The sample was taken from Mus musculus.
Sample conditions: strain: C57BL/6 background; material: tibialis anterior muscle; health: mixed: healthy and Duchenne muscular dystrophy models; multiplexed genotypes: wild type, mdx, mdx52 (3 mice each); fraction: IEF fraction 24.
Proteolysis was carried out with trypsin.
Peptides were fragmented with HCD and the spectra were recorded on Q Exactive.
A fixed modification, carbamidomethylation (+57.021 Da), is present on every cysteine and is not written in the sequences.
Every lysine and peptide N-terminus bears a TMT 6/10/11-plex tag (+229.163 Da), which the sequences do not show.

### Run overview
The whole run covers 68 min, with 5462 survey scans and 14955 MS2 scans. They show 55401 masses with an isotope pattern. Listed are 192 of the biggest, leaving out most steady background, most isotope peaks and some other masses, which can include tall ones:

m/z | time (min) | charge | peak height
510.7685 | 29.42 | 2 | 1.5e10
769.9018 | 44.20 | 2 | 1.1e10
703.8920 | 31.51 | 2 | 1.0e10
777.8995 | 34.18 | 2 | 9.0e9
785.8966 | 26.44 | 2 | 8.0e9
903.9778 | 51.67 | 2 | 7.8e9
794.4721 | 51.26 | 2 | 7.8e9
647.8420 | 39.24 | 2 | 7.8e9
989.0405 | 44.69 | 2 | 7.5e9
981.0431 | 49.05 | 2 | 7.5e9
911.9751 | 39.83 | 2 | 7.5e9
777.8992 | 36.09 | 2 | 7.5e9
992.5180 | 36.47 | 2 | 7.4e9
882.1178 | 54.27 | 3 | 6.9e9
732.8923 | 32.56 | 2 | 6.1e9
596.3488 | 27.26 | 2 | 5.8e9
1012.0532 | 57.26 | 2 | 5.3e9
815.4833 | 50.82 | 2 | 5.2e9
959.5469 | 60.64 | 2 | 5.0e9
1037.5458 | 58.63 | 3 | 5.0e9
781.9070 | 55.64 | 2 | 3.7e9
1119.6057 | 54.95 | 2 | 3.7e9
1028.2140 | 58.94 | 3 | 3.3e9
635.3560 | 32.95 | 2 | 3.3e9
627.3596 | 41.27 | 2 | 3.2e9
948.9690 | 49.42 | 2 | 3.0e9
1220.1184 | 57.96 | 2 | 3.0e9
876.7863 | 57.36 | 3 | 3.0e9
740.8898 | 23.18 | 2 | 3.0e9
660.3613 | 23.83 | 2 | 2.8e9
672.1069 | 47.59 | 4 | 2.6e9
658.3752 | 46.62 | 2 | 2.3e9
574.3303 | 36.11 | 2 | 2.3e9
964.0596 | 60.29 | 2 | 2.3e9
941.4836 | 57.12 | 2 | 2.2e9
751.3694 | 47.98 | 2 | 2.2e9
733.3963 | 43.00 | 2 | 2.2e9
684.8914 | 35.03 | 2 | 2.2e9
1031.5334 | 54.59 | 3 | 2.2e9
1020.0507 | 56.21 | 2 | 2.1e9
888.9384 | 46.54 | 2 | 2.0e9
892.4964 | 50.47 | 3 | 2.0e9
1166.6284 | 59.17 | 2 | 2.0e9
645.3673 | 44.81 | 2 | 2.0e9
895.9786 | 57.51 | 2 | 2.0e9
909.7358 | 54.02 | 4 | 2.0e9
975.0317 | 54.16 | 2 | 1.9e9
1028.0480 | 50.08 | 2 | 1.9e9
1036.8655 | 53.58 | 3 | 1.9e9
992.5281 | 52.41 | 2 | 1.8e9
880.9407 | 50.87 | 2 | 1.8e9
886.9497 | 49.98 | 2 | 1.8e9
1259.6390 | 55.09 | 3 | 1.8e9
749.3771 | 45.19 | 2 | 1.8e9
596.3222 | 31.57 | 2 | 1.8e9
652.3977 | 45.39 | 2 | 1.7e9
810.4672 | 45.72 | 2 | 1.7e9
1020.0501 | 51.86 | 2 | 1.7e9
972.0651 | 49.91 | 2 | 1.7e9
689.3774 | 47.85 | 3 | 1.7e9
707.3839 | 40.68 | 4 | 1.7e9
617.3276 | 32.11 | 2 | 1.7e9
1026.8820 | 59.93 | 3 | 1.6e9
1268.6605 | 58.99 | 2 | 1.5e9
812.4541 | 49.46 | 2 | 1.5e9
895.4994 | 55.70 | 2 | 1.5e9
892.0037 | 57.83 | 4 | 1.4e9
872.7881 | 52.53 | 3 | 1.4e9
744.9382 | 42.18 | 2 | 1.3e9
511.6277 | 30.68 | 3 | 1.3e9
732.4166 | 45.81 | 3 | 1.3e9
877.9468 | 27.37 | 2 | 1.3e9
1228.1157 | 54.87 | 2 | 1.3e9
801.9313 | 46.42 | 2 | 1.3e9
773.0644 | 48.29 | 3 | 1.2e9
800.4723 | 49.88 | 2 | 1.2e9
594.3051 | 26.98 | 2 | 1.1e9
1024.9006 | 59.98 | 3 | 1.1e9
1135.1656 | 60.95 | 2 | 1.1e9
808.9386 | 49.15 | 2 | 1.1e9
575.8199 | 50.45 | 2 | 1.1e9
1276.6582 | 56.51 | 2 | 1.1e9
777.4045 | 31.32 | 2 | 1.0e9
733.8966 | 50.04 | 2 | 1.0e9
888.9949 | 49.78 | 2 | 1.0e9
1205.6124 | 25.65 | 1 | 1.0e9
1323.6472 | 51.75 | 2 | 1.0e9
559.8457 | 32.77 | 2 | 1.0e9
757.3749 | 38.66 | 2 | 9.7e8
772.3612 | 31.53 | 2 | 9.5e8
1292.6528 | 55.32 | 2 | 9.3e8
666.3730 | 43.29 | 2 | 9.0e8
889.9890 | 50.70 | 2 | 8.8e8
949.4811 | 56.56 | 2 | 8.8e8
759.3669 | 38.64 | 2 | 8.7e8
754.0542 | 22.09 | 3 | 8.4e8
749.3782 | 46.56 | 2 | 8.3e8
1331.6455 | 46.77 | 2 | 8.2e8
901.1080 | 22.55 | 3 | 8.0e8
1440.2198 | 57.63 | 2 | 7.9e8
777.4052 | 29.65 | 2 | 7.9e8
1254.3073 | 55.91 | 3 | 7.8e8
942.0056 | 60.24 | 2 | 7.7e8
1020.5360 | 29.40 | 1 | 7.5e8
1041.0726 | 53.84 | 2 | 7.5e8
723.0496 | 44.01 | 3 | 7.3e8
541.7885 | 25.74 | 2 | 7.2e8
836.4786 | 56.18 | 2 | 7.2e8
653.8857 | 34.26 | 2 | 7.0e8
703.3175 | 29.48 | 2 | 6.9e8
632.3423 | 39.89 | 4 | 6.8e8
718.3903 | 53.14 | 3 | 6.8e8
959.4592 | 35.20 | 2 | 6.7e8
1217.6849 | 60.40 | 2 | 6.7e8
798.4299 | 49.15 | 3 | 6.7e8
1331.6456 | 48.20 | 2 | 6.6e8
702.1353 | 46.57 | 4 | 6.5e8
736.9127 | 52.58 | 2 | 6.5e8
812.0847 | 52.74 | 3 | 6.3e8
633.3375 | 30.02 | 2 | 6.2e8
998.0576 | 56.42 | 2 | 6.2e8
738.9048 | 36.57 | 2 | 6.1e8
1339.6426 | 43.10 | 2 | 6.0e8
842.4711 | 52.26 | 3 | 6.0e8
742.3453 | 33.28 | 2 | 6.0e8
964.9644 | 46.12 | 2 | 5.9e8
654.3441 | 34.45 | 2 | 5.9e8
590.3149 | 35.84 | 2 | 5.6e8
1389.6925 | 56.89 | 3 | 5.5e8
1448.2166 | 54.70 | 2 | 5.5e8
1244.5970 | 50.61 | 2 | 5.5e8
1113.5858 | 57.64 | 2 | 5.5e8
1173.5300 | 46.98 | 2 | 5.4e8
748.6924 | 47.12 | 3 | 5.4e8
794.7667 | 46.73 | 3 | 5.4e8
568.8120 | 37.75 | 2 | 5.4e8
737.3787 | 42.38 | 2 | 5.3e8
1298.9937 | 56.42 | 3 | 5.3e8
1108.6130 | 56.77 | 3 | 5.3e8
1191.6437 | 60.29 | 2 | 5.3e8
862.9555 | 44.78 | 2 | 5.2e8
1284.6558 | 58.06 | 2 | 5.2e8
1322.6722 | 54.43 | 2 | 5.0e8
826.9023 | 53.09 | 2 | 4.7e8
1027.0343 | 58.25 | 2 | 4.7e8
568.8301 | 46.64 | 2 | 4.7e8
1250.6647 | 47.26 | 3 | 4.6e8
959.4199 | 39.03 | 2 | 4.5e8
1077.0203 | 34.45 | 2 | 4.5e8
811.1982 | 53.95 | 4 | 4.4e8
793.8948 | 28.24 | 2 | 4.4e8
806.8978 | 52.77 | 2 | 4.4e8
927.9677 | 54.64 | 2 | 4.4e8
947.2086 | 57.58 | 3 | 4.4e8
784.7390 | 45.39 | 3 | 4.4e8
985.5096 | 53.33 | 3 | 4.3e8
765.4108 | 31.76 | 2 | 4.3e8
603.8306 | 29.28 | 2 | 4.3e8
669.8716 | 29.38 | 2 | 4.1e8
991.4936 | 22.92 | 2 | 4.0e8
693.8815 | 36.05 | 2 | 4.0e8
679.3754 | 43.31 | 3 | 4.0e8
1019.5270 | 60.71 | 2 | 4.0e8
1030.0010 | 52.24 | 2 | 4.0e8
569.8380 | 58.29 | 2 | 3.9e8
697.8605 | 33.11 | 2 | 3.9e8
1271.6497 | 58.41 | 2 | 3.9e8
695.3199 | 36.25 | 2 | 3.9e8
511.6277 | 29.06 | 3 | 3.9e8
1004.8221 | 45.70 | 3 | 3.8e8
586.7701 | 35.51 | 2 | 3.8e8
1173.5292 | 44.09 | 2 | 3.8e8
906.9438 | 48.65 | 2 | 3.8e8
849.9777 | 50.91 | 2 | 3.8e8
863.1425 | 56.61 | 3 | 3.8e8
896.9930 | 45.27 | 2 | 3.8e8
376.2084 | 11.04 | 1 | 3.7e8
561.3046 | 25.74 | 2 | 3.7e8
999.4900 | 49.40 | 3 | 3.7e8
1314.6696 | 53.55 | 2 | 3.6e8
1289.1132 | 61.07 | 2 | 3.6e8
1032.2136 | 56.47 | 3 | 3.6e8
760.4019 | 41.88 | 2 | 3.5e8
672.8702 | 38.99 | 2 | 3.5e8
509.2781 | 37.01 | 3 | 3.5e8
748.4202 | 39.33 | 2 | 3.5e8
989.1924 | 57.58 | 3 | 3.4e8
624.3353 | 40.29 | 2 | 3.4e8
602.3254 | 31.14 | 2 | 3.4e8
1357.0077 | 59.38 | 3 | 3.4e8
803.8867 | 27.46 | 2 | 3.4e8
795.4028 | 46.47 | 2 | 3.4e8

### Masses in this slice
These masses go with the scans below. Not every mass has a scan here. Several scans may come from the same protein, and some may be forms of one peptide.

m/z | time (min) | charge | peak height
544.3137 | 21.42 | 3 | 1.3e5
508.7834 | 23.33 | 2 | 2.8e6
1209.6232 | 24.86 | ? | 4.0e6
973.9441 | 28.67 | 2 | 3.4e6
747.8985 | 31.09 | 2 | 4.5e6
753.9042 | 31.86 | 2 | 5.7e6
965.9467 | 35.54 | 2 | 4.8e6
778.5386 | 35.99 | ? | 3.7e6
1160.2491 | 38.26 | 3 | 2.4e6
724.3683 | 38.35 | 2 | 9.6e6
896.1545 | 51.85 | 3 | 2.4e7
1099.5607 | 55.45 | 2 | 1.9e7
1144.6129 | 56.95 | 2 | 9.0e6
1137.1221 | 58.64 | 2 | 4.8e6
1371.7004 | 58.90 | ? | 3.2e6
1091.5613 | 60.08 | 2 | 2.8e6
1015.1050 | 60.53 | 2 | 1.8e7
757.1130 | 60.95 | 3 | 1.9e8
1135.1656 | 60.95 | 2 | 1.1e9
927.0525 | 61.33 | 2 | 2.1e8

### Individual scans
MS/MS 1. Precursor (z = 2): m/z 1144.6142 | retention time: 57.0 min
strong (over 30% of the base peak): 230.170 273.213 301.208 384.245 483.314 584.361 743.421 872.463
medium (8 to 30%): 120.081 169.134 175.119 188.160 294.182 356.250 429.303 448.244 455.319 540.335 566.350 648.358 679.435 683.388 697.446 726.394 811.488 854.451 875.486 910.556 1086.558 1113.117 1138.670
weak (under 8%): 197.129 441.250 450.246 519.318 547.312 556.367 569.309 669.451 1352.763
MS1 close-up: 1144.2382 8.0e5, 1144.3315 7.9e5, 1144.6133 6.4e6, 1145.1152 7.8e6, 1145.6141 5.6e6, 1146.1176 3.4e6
Peptide call: AM[Oxidation]VTINVLDVDEPPVFQR
Chance of being right: 0.99
From: Cadherin-5 (Cdh5, P55284)
Ion assignments: 175.119 y1, 450.246 y3, 743.421 y6, 872.463 y7, 1086.558 y9, 301.208 b1, 448.244 b2, 547.312 b3, 648.358 b4, 875.486 b6, 726.394 y6-NH3, 854.451 y7-H2O, 384.245 b2-CH4SO, 483.314 b3-CH4SO, 584.361 b4-CH4SO, 697.446 b5-CH4SO, 811.488 b6-CH4SO, 910.556 b7-CH4SO, 1138.670 b9-CH4SO, 1352.763 b11-CH4SO, 273.213 a1, 519.318 a3, 169.134 internal-PV-CO, 197.129 internal-PV, 294.182 internal-PPV, 441.250 internal-PPVF, 569.309 internal-PPVFQ, 120.081 immonium F, 230.170 intact tag

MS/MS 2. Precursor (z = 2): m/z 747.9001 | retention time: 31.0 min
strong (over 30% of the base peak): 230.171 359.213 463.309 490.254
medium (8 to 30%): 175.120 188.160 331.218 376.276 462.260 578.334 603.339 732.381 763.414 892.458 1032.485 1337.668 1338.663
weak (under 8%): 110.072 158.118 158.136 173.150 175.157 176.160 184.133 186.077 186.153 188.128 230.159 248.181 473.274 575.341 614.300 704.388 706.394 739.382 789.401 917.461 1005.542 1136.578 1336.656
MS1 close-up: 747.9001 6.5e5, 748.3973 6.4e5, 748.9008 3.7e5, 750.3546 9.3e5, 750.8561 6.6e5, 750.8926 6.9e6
Peptide call: EMLEGQDSK
Chance of being right: 0.99
From: WD repeat-containing protein 37 (Wdr37, Q8CBE3)
Ion assignments: 376.276 y1, 463.309 y2, 578.334 y3, 706.394 y4, 763.414 y5, 892.458 y6, 1005.542 y7, 1136.578 y8, 359.213 b1, 490.254 b2, 603.339 b3, 732.381 b4, 789.401 b5, 917.461 b6, 1032.485 b7, 331.218 a1, 462.260 a2, 575.341 a3, 704.388 a4, 739.382 prec-NH3++, 230.171 intact tag

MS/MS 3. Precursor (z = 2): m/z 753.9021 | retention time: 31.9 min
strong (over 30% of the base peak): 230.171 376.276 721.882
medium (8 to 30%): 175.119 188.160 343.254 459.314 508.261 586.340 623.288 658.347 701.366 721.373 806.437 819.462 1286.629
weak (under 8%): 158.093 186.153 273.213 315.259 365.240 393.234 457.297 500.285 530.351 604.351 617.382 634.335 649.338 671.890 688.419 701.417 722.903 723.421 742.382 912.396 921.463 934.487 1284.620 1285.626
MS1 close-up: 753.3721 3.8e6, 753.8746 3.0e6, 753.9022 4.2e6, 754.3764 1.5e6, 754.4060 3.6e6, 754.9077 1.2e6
Peptide call: INEN[Deamidated]TGSVSVTR
Chance of being right: 0.80
From: Cadherin-13 (Cdh13, Q9WTR5), if the peptide is right
Ion assignments: 175.119 y1, 806.437 y8, 921.463 y9, 343.254 b1, 457.297 b2, 586.340 b3, 701.366 b4, 158.093 y1-NH3, 315.259 a1, 230.171 intact tag

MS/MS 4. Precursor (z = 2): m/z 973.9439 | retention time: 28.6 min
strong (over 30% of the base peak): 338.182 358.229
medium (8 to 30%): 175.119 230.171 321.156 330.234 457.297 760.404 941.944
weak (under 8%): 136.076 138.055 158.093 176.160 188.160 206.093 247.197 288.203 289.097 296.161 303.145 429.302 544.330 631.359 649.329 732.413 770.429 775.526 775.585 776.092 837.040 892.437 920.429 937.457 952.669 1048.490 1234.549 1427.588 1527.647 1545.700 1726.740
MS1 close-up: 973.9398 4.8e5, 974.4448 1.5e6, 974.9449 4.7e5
Peptide call: QVSSECQGEM[Oxidation]LDYR
Chance of being right: 0.99
From: Golgi apparatus protein 1 (Glg1, Q61543)
Ion assignments: 175.119 y1, 338.182 y2, 358.229 b1, 457.297 b2, 544.330 b3, 631.359 b4, 760.404 b5, 920.429 b6, 1048.490 b7, 1234.549 b9, 158.093 y1-NH3, 321.156 y2-NH3, 649.329 y5-CH4SO, 1545.700 b12-CH4SO, 330.234 a1, 429.302 a2, 732.413 a5, 892.437 a6, 941.944 prec-CH4SO++, 289.097 internal-CQ, 136.076 immonium Y, 230.171 intact tag

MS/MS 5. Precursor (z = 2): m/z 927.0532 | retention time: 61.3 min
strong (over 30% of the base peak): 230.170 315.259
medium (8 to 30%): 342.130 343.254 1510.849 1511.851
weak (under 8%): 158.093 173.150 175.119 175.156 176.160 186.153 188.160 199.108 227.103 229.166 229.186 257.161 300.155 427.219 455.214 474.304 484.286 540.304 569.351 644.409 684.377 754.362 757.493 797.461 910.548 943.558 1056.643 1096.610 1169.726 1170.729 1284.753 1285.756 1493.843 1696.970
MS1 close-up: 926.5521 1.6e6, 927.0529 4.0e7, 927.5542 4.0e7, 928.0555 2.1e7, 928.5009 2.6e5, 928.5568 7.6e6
Peptide call: IPEDILGEIAVSIVR
Chance of being right: 0.99
From: Dual specificity mitogen-activated protein kinase kinase 3 (Map2k3, O09110)
Ion assignments: 175.119 y1, 474.304 y4, 644.409 y6, 757.493 y7, 943.558 y9, 1056.643 y10, 1169.726 y11, 1284.753 y12, 1510.849 y14, 343.254 b1, 569.351 b3, 684.377 b4, 797.461 b5, 910.548 b6, 1096.610 b8, 158.093 y1-NH3, 257.161 y2-NH3, 315.259 a1, 199.108 internal-PE-CO, 227.103 internal-PE, 300.155 internal-LGE, 342.130 internal-PED, 455.214 internal-PEDI, 230.170 intact tag, 1170.729 y11 isotope, 1285.756 y12 isotope, 1511.851 y14 isotope

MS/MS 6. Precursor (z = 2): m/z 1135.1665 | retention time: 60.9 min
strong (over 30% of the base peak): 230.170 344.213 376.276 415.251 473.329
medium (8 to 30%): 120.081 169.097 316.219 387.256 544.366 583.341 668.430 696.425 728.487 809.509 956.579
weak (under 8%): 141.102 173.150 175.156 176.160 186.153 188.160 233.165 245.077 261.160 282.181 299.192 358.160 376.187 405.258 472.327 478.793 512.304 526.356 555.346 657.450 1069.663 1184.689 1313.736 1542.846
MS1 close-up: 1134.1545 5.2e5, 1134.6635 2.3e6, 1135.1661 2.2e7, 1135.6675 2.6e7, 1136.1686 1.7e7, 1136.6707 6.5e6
Peptide call: NAPAIIFIDELDAIAPK
Chance of being right: 0.99
From: Transitional endoplasmic reticulum ATPase (Vcp, Q01853)
Ion assignments: 376.276 y1, 473.329 y2, 544.366 y3, 657.450 y4, 728.487 y5, 344.213 b1, 415.251 b2, 512.304 b3, 583.341 b4, 696.425 b5, 809.509 b6, 956.579 b7, 1069.663 b8, 1184.689 b9, 1313.736 b10, 526.356 y3-H2O, 316.219 a1, 387.256 a2, 555.346 a4, 668.430 a5, 141.102 internal-AP-CO, 169.097 internal-AP, 233.165 internal-IF-CO, 245.077 internal-DE, 261.160 internal-IF, 282.181 internal-PAI, 358.160 internal-IDE, 376.187 internal-FID, 120.081 immonium F, 230.170 intact tag

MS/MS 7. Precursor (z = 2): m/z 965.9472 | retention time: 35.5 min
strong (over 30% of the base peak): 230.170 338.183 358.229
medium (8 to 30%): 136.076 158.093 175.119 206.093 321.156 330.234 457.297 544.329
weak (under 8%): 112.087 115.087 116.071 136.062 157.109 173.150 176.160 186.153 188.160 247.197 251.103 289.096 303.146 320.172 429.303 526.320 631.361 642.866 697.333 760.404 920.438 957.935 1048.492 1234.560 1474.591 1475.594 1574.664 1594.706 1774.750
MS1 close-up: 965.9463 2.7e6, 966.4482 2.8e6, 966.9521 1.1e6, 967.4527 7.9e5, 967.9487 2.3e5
Compared with scan 4, this peptide measures about 15.99 Da lighter. Shared peaks include scan 4's b3, b4, b5, b6, b7, b9, y1 and y2.
Peptide call: QVSSECQGEMLDYR
Chance of being right: 0.99
From: Golgi apparatus protein 1 (Glg1, Q61543)
Ion assignments: 175.119 y1, 338.183 y2, 697.333 y5, 1474.591 y12, 358.229 b1, 457.297 b2, 544.329 b3, 631.361 b4, 760.404 b5, 920.438 b6, 1048.492 b7, 1234.560 b9, 157.109 y1-H2O, 158.093 y1-NH3, 320.172 y2-H2O, 321.156 y2-NH3, 526.320 b3-H2O, 330.234 a1, 429.303 a2, 289.096 internal-CQ, 112.087 immonium R-NH3, 136.076 immonium Y, 230.170 intact tag, 1475.594 y12 isotope

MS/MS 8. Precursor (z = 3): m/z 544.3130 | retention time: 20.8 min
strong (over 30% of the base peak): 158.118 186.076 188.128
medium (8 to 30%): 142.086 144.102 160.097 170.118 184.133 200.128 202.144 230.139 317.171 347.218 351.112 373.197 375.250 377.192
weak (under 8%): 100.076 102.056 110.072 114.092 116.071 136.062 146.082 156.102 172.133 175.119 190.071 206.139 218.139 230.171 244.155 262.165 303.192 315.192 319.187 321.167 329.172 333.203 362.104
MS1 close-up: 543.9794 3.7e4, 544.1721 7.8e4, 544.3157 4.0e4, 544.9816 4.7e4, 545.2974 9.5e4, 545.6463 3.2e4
Peptide call: none found

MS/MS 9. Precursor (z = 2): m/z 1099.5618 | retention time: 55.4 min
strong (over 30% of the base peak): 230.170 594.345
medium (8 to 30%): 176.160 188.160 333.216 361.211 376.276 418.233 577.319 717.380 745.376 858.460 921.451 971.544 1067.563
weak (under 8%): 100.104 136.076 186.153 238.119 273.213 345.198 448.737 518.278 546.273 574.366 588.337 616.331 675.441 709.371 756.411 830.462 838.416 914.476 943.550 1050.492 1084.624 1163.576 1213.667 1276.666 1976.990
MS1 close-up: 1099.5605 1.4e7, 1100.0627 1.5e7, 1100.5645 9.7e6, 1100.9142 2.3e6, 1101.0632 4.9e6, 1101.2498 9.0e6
Peptide call: MGPTELLIEM[Oxidation]EDW[Dioxidation]K
Chance of being right: 0.90
From: Fibrinogen beta chain (Fgb, Q8K0E8)
Ion assignments: 376.276 y1, 594.345 y2, 709.371 y3, 838.416 y4, 361.211 b1, 418.233 b2, 616.331 b4, 745.376 b5, 858.460 b6, 971.544 b7, 1084.624 b8, 1213.667 b9, 577.319 y2-NH3, 921.451 y5-CH4SO, 1050.492 y6-CH4SO, 1163.576 y7-CH4SO, 1276.666 y8-CH4SO, 333.216 a1, 588.337 a4, 717.380 a5, 830.462 a6, 943.550 a7, 1067.563 prec-CH4SO++, 230.170 intact tag

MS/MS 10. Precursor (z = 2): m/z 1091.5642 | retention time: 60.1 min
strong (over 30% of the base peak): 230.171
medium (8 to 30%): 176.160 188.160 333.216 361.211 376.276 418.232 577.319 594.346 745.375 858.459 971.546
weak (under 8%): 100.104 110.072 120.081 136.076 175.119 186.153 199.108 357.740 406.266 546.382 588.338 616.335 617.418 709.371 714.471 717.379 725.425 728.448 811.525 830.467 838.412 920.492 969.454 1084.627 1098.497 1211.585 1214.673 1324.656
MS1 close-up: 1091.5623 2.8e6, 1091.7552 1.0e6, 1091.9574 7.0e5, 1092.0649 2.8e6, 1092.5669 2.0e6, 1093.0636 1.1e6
Relative to scan 9, this peptide measures about 16.00 Da lighter. Recurring here: that scan's b5, b6, b7, b8, y1, y2, y3 and y4.
Peptide call: MGPTELLIEMEDW[Dioxidation]K
Chance of being right: 0.90
From: Fibrinogen beta chain (Fgb, Q8K0E8)
Ion assignments: 376.276 y1, 594.346 y2, 709.371 y3, 838.412 y4, 969.454 y5, 1098.497 y6, 1211.585 y7, 1324.656 y8, 361.211 b1, 418.232 b2, 616.335 b4, 745.375 b5, 858.459 b6, 971.546 b7, 1084.627 b8, 577.319 y2-NH3, 333.216 a1, 588.338 a4, 717.379 a5, 830.467 a6, 199.108 internal-PT, 230.171 intact tag

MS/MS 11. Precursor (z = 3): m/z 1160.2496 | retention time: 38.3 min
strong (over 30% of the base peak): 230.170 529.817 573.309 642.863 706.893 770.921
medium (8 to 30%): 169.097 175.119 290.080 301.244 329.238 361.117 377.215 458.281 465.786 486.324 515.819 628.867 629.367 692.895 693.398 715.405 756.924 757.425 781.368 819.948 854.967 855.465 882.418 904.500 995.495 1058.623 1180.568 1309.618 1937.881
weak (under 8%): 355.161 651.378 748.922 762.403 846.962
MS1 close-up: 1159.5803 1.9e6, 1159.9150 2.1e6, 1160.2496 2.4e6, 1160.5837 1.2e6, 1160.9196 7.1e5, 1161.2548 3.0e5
Peptide call: VEDKQPEQQPAVCEAEGQLTSTSETTR at M+2
Chance of being right: 0.99
From: STE20-like serine/threonine-protein kinase (Slk, O54988)
Ion assignments: 175.119 y1, 377.215 y3, 781.368 y7, 882.418 y8, 995.495 y9, 1309.618 y12, 329.238 b1, 458.281 b2, 573.309 b3, 465.786 b4++, 1058.623 b5, 529.817 b5++, 642.863 b7++, 706.893 b8++, 770.921 b9++, 854.967 b11++, 904.500 b12++, 762.403 b9-NH3++, 301.244 a1, 169.097 internal-PA, 290.080 internal-CE, 355.161 internal-QPE, 361.117 internal-CEA, 486.324 internal-KQ, 230.170 intact tag, 855.465 b11++ isotope

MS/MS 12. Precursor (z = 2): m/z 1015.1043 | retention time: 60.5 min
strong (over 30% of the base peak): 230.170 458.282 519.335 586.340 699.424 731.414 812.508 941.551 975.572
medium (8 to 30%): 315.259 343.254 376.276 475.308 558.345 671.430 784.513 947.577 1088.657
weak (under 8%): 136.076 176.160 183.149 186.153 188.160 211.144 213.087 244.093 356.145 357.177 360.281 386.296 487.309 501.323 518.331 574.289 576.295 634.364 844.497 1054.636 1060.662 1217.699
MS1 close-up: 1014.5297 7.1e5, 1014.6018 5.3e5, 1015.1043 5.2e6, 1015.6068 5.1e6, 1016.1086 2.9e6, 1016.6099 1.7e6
Peptide call: LDQLIYIPLPDE[Methyl]K
Chance of being right: 0.90
From: Transitional endoplasmic reticulum ATPase (Vcp, Q01853)
Ion assignments: 376.276 y1, 519.335 y2, 634.364 y3, 731.414 y4, 844.497 y5, 941.551 y6, 1054.636 y7, 1217.699 y8, 343.254 b1, 458.282 b2, 586.340 b3, 699.424 b4, 812.508 b5, 975.572 b6, 1088.657 b7, 501.323 y2-H2O, 315.259 a1, 558.345 a3, 671.430 a4, 784.513 a5, 947.577 a6, 1060.662 a7, 183.149 internal-IP-CO, 211.144 internal-IP, 213.087 internal-PD, 244.093 internal-DQ, 356.145 internal-PDE[Methyl], 357.177 internal-DQL, 136.076 immonium Y, 230.170 intact tag

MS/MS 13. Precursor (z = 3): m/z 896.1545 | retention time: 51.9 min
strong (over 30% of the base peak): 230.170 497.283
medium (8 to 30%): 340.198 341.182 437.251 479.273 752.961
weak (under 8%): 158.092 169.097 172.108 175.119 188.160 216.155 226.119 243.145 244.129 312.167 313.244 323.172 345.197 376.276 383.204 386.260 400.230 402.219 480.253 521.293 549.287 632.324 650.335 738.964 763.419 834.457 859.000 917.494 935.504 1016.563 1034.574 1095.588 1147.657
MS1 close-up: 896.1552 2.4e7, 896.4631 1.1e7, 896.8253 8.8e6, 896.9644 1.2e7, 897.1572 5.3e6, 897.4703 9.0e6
Peptide call: DGFTLATVLKPDEGTADPPAGR
Chance of being right: 0.99
From: Myosin XVIIIb (Myo18b, E9PV66)
Ion assignments: 175.119 y1, 400.230 y4, 497.283 y5, 345.197 b1, 402.219 b2, 549.287 b3, 650.335 b4, 763.419 b5, 834.457 b6, 935.504 b7, 1034.574 b8, 1147.657 b9, 752.961 b10++, 859.000 b12++, 1095.588 b17++, 158.092 y1-NH3, 383.204 y4-NH3, 480.253 y5-NH3, 632.324 b4-H2O, 917.494 b7-H2O, 1016.563 b8-H2O, 521.293 a3, 169.097 internal-PA, 226.119 internal-PAG, 323.172 internal-PPAG, 230.170 intact tag

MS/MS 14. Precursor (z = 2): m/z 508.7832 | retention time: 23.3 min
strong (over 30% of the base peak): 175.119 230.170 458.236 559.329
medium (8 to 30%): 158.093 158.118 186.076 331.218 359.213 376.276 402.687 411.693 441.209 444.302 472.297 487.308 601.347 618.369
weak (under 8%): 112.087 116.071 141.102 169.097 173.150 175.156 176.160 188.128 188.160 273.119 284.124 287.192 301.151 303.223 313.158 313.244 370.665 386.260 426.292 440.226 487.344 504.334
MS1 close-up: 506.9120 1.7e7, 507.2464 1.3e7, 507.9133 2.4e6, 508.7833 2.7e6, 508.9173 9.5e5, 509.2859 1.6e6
Peptide call: TLDPADR
Chance of being right: 0.80
From: Integrin alpha-7 (Itga7, Q61738), if the peptide is right
Ion assignments: 175.119 y1, 458.236 y4, 331.218 b1, 444.302 b2, 559.329 b3, 158.093 y1-NH3, 273.119 y2-NH3, 440.226 y4-H2O, 441.209 y4-NH3, 426.292 b2-H2O, 303.223 a1, 141.102 internal-PA-CO, 169.097 internal-PA, 284.124 internal-DPA, 112.087 immonium R-NH3, 230.170 intact tag

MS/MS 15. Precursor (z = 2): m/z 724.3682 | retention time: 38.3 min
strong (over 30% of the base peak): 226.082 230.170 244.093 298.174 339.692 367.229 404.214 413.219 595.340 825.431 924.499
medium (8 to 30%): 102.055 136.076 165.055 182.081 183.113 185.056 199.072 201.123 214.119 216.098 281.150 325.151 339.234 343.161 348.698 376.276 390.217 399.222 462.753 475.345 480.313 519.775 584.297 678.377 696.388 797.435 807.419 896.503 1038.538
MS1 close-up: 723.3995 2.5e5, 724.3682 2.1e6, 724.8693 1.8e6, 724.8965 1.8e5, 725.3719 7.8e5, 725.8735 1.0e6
Peptide call: HLDTEVNEVY
Chance of being right: 0.99
From: Heat shock protein beta-2 (Hspb2, Q99PR8)
Ion assignments: 182.081 y1, 281.150 y2, 367.229 b1, 480.313 b2, 595.340 b3, 696.388 b4, 825.431 b5, 413.219 b5++, 924.499 b6, 462.753 b6++, 1038.538 b7, 519.775 b7++, 584.297 b8++, 678.377 b4-H2O, 807.419 b5-H2O, 404.214 b5-H2O++, 339.234 a1, 797.435 a5, 896.503 a6, 214.119 internal-VN, 216.098 internal-NE-CO, 226.082 internal-NE-H2O, 244.093 internal-NE, 325.151 internal-EVN-H2O, 343.161 internal-EVN, 102.055 immonium E, 136.076 immonium Y, 230.170 intact tag

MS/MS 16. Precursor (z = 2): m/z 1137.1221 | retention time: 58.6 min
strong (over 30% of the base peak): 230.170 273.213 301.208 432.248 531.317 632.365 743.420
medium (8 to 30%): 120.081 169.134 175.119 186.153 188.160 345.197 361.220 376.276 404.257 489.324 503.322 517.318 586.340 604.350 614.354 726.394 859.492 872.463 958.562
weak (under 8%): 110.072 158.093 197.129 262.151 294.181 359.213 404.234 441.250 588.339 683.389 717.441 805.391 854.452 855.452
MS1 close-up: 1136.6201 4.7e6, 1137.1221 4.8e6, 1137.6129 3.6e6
Peptide call: AMVTINVLDVDEPPVFQR at M+1
Chance of being right: 0.99
From: Cadherin-5 (Cdh5, P55284)
Ion assignments: 175.119 y1, 743.420 y6, 872.463 y7, 301.208 b1, 432.248 b2, 531.317 b3, 632.365 b4, 859.492 b6, 958.562 b7, 158.093 y1-NH3, 726.394 y6-NH3, 854.452 y7-H2O, 614.354 b4-H2O, 273.213 a1, 404.257 a2, 503.322 a3, 169.134 internal-PV-CO, 197.129 internal-PV, 294.181 internal-PPV, 441.250 internal-PPVF, 120.081 immonium F, 230.170 intact tag, 855.452 y7-H2O isotope

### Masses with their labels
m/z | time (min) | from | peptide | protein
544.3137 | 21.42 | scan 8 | unknown | -
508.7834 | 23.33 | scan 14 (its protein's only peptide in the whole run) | TLDPADR (uncertain) | Itga7, if the peptide is right (rests on one peptide)
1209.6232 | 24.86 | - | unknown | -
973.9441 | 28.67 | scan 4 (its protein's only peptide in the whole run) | QVSSECQGEM[Oxidation]LDYR | Glg1 (rests on one peptide)
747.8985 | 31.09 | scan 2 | EMLEGQDSK | Wdr37
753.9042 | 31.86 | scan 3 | INEN[Deamidated]TGSVSVTR (uncertain) | Cdh13, if the peptide is right
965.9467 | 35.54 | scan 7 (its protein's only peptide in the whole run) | QVSSECQGEMLDYR | Glg1 (rests on one peptide)
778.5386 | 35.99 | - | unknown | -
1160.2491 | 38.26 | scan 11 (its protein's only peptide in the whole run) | VEDKQPEQQPAVCEAEGQLTSTSETTR at M+2 | Slk (rests on one peptide)
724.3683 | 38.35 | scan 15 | HLDTEVNEVY | Hspb2
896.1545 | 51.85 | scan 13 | DGFTLATVLKPDEGTADPPAGR | Myo18b
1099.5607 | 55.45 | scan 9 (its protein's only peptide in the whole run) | MGPTELLIEM[Oxidation]EDW[Dioxidation]K | Fgb (rests on one peptide)
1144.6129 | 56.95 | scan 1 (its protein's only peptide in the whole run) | AM[Oxidation]VTINVLDVDEPPVFQR | Cdh5 (rests on one peptide)
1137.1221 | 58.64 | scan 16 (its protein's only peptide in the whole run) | AMVTINVLDVDEPPVFQR at M+1 | Cdh5 (rests on one peptide)
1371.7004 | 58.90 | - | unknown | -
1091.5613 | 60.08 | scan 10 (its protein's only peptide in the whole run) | MGPTELLIEMEDW[Dioxidation]K | Fgb (rests on one peptide)
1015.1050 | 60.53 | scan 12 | LDQLIYIPLPDE[Methyl]K | Vcp
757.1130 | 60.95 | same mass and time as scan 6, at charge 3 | NAPAIIFIDELDAIAPK | Vcp
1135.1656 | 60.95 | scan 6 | NAPAIIFIDELDAIAPK | Vcp
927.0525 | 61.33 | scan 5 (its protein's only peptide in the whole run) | IPEDILGEIAVSIVR | Map2k3 (rests on one peptide)

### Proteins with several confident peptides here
- Scans 6 and 12: 2 peptides of Transitional endoplasmic reticulum ATPase (Vcp, Q01853). These scans cover residues 296-312 and 639-651 of its 806 residues.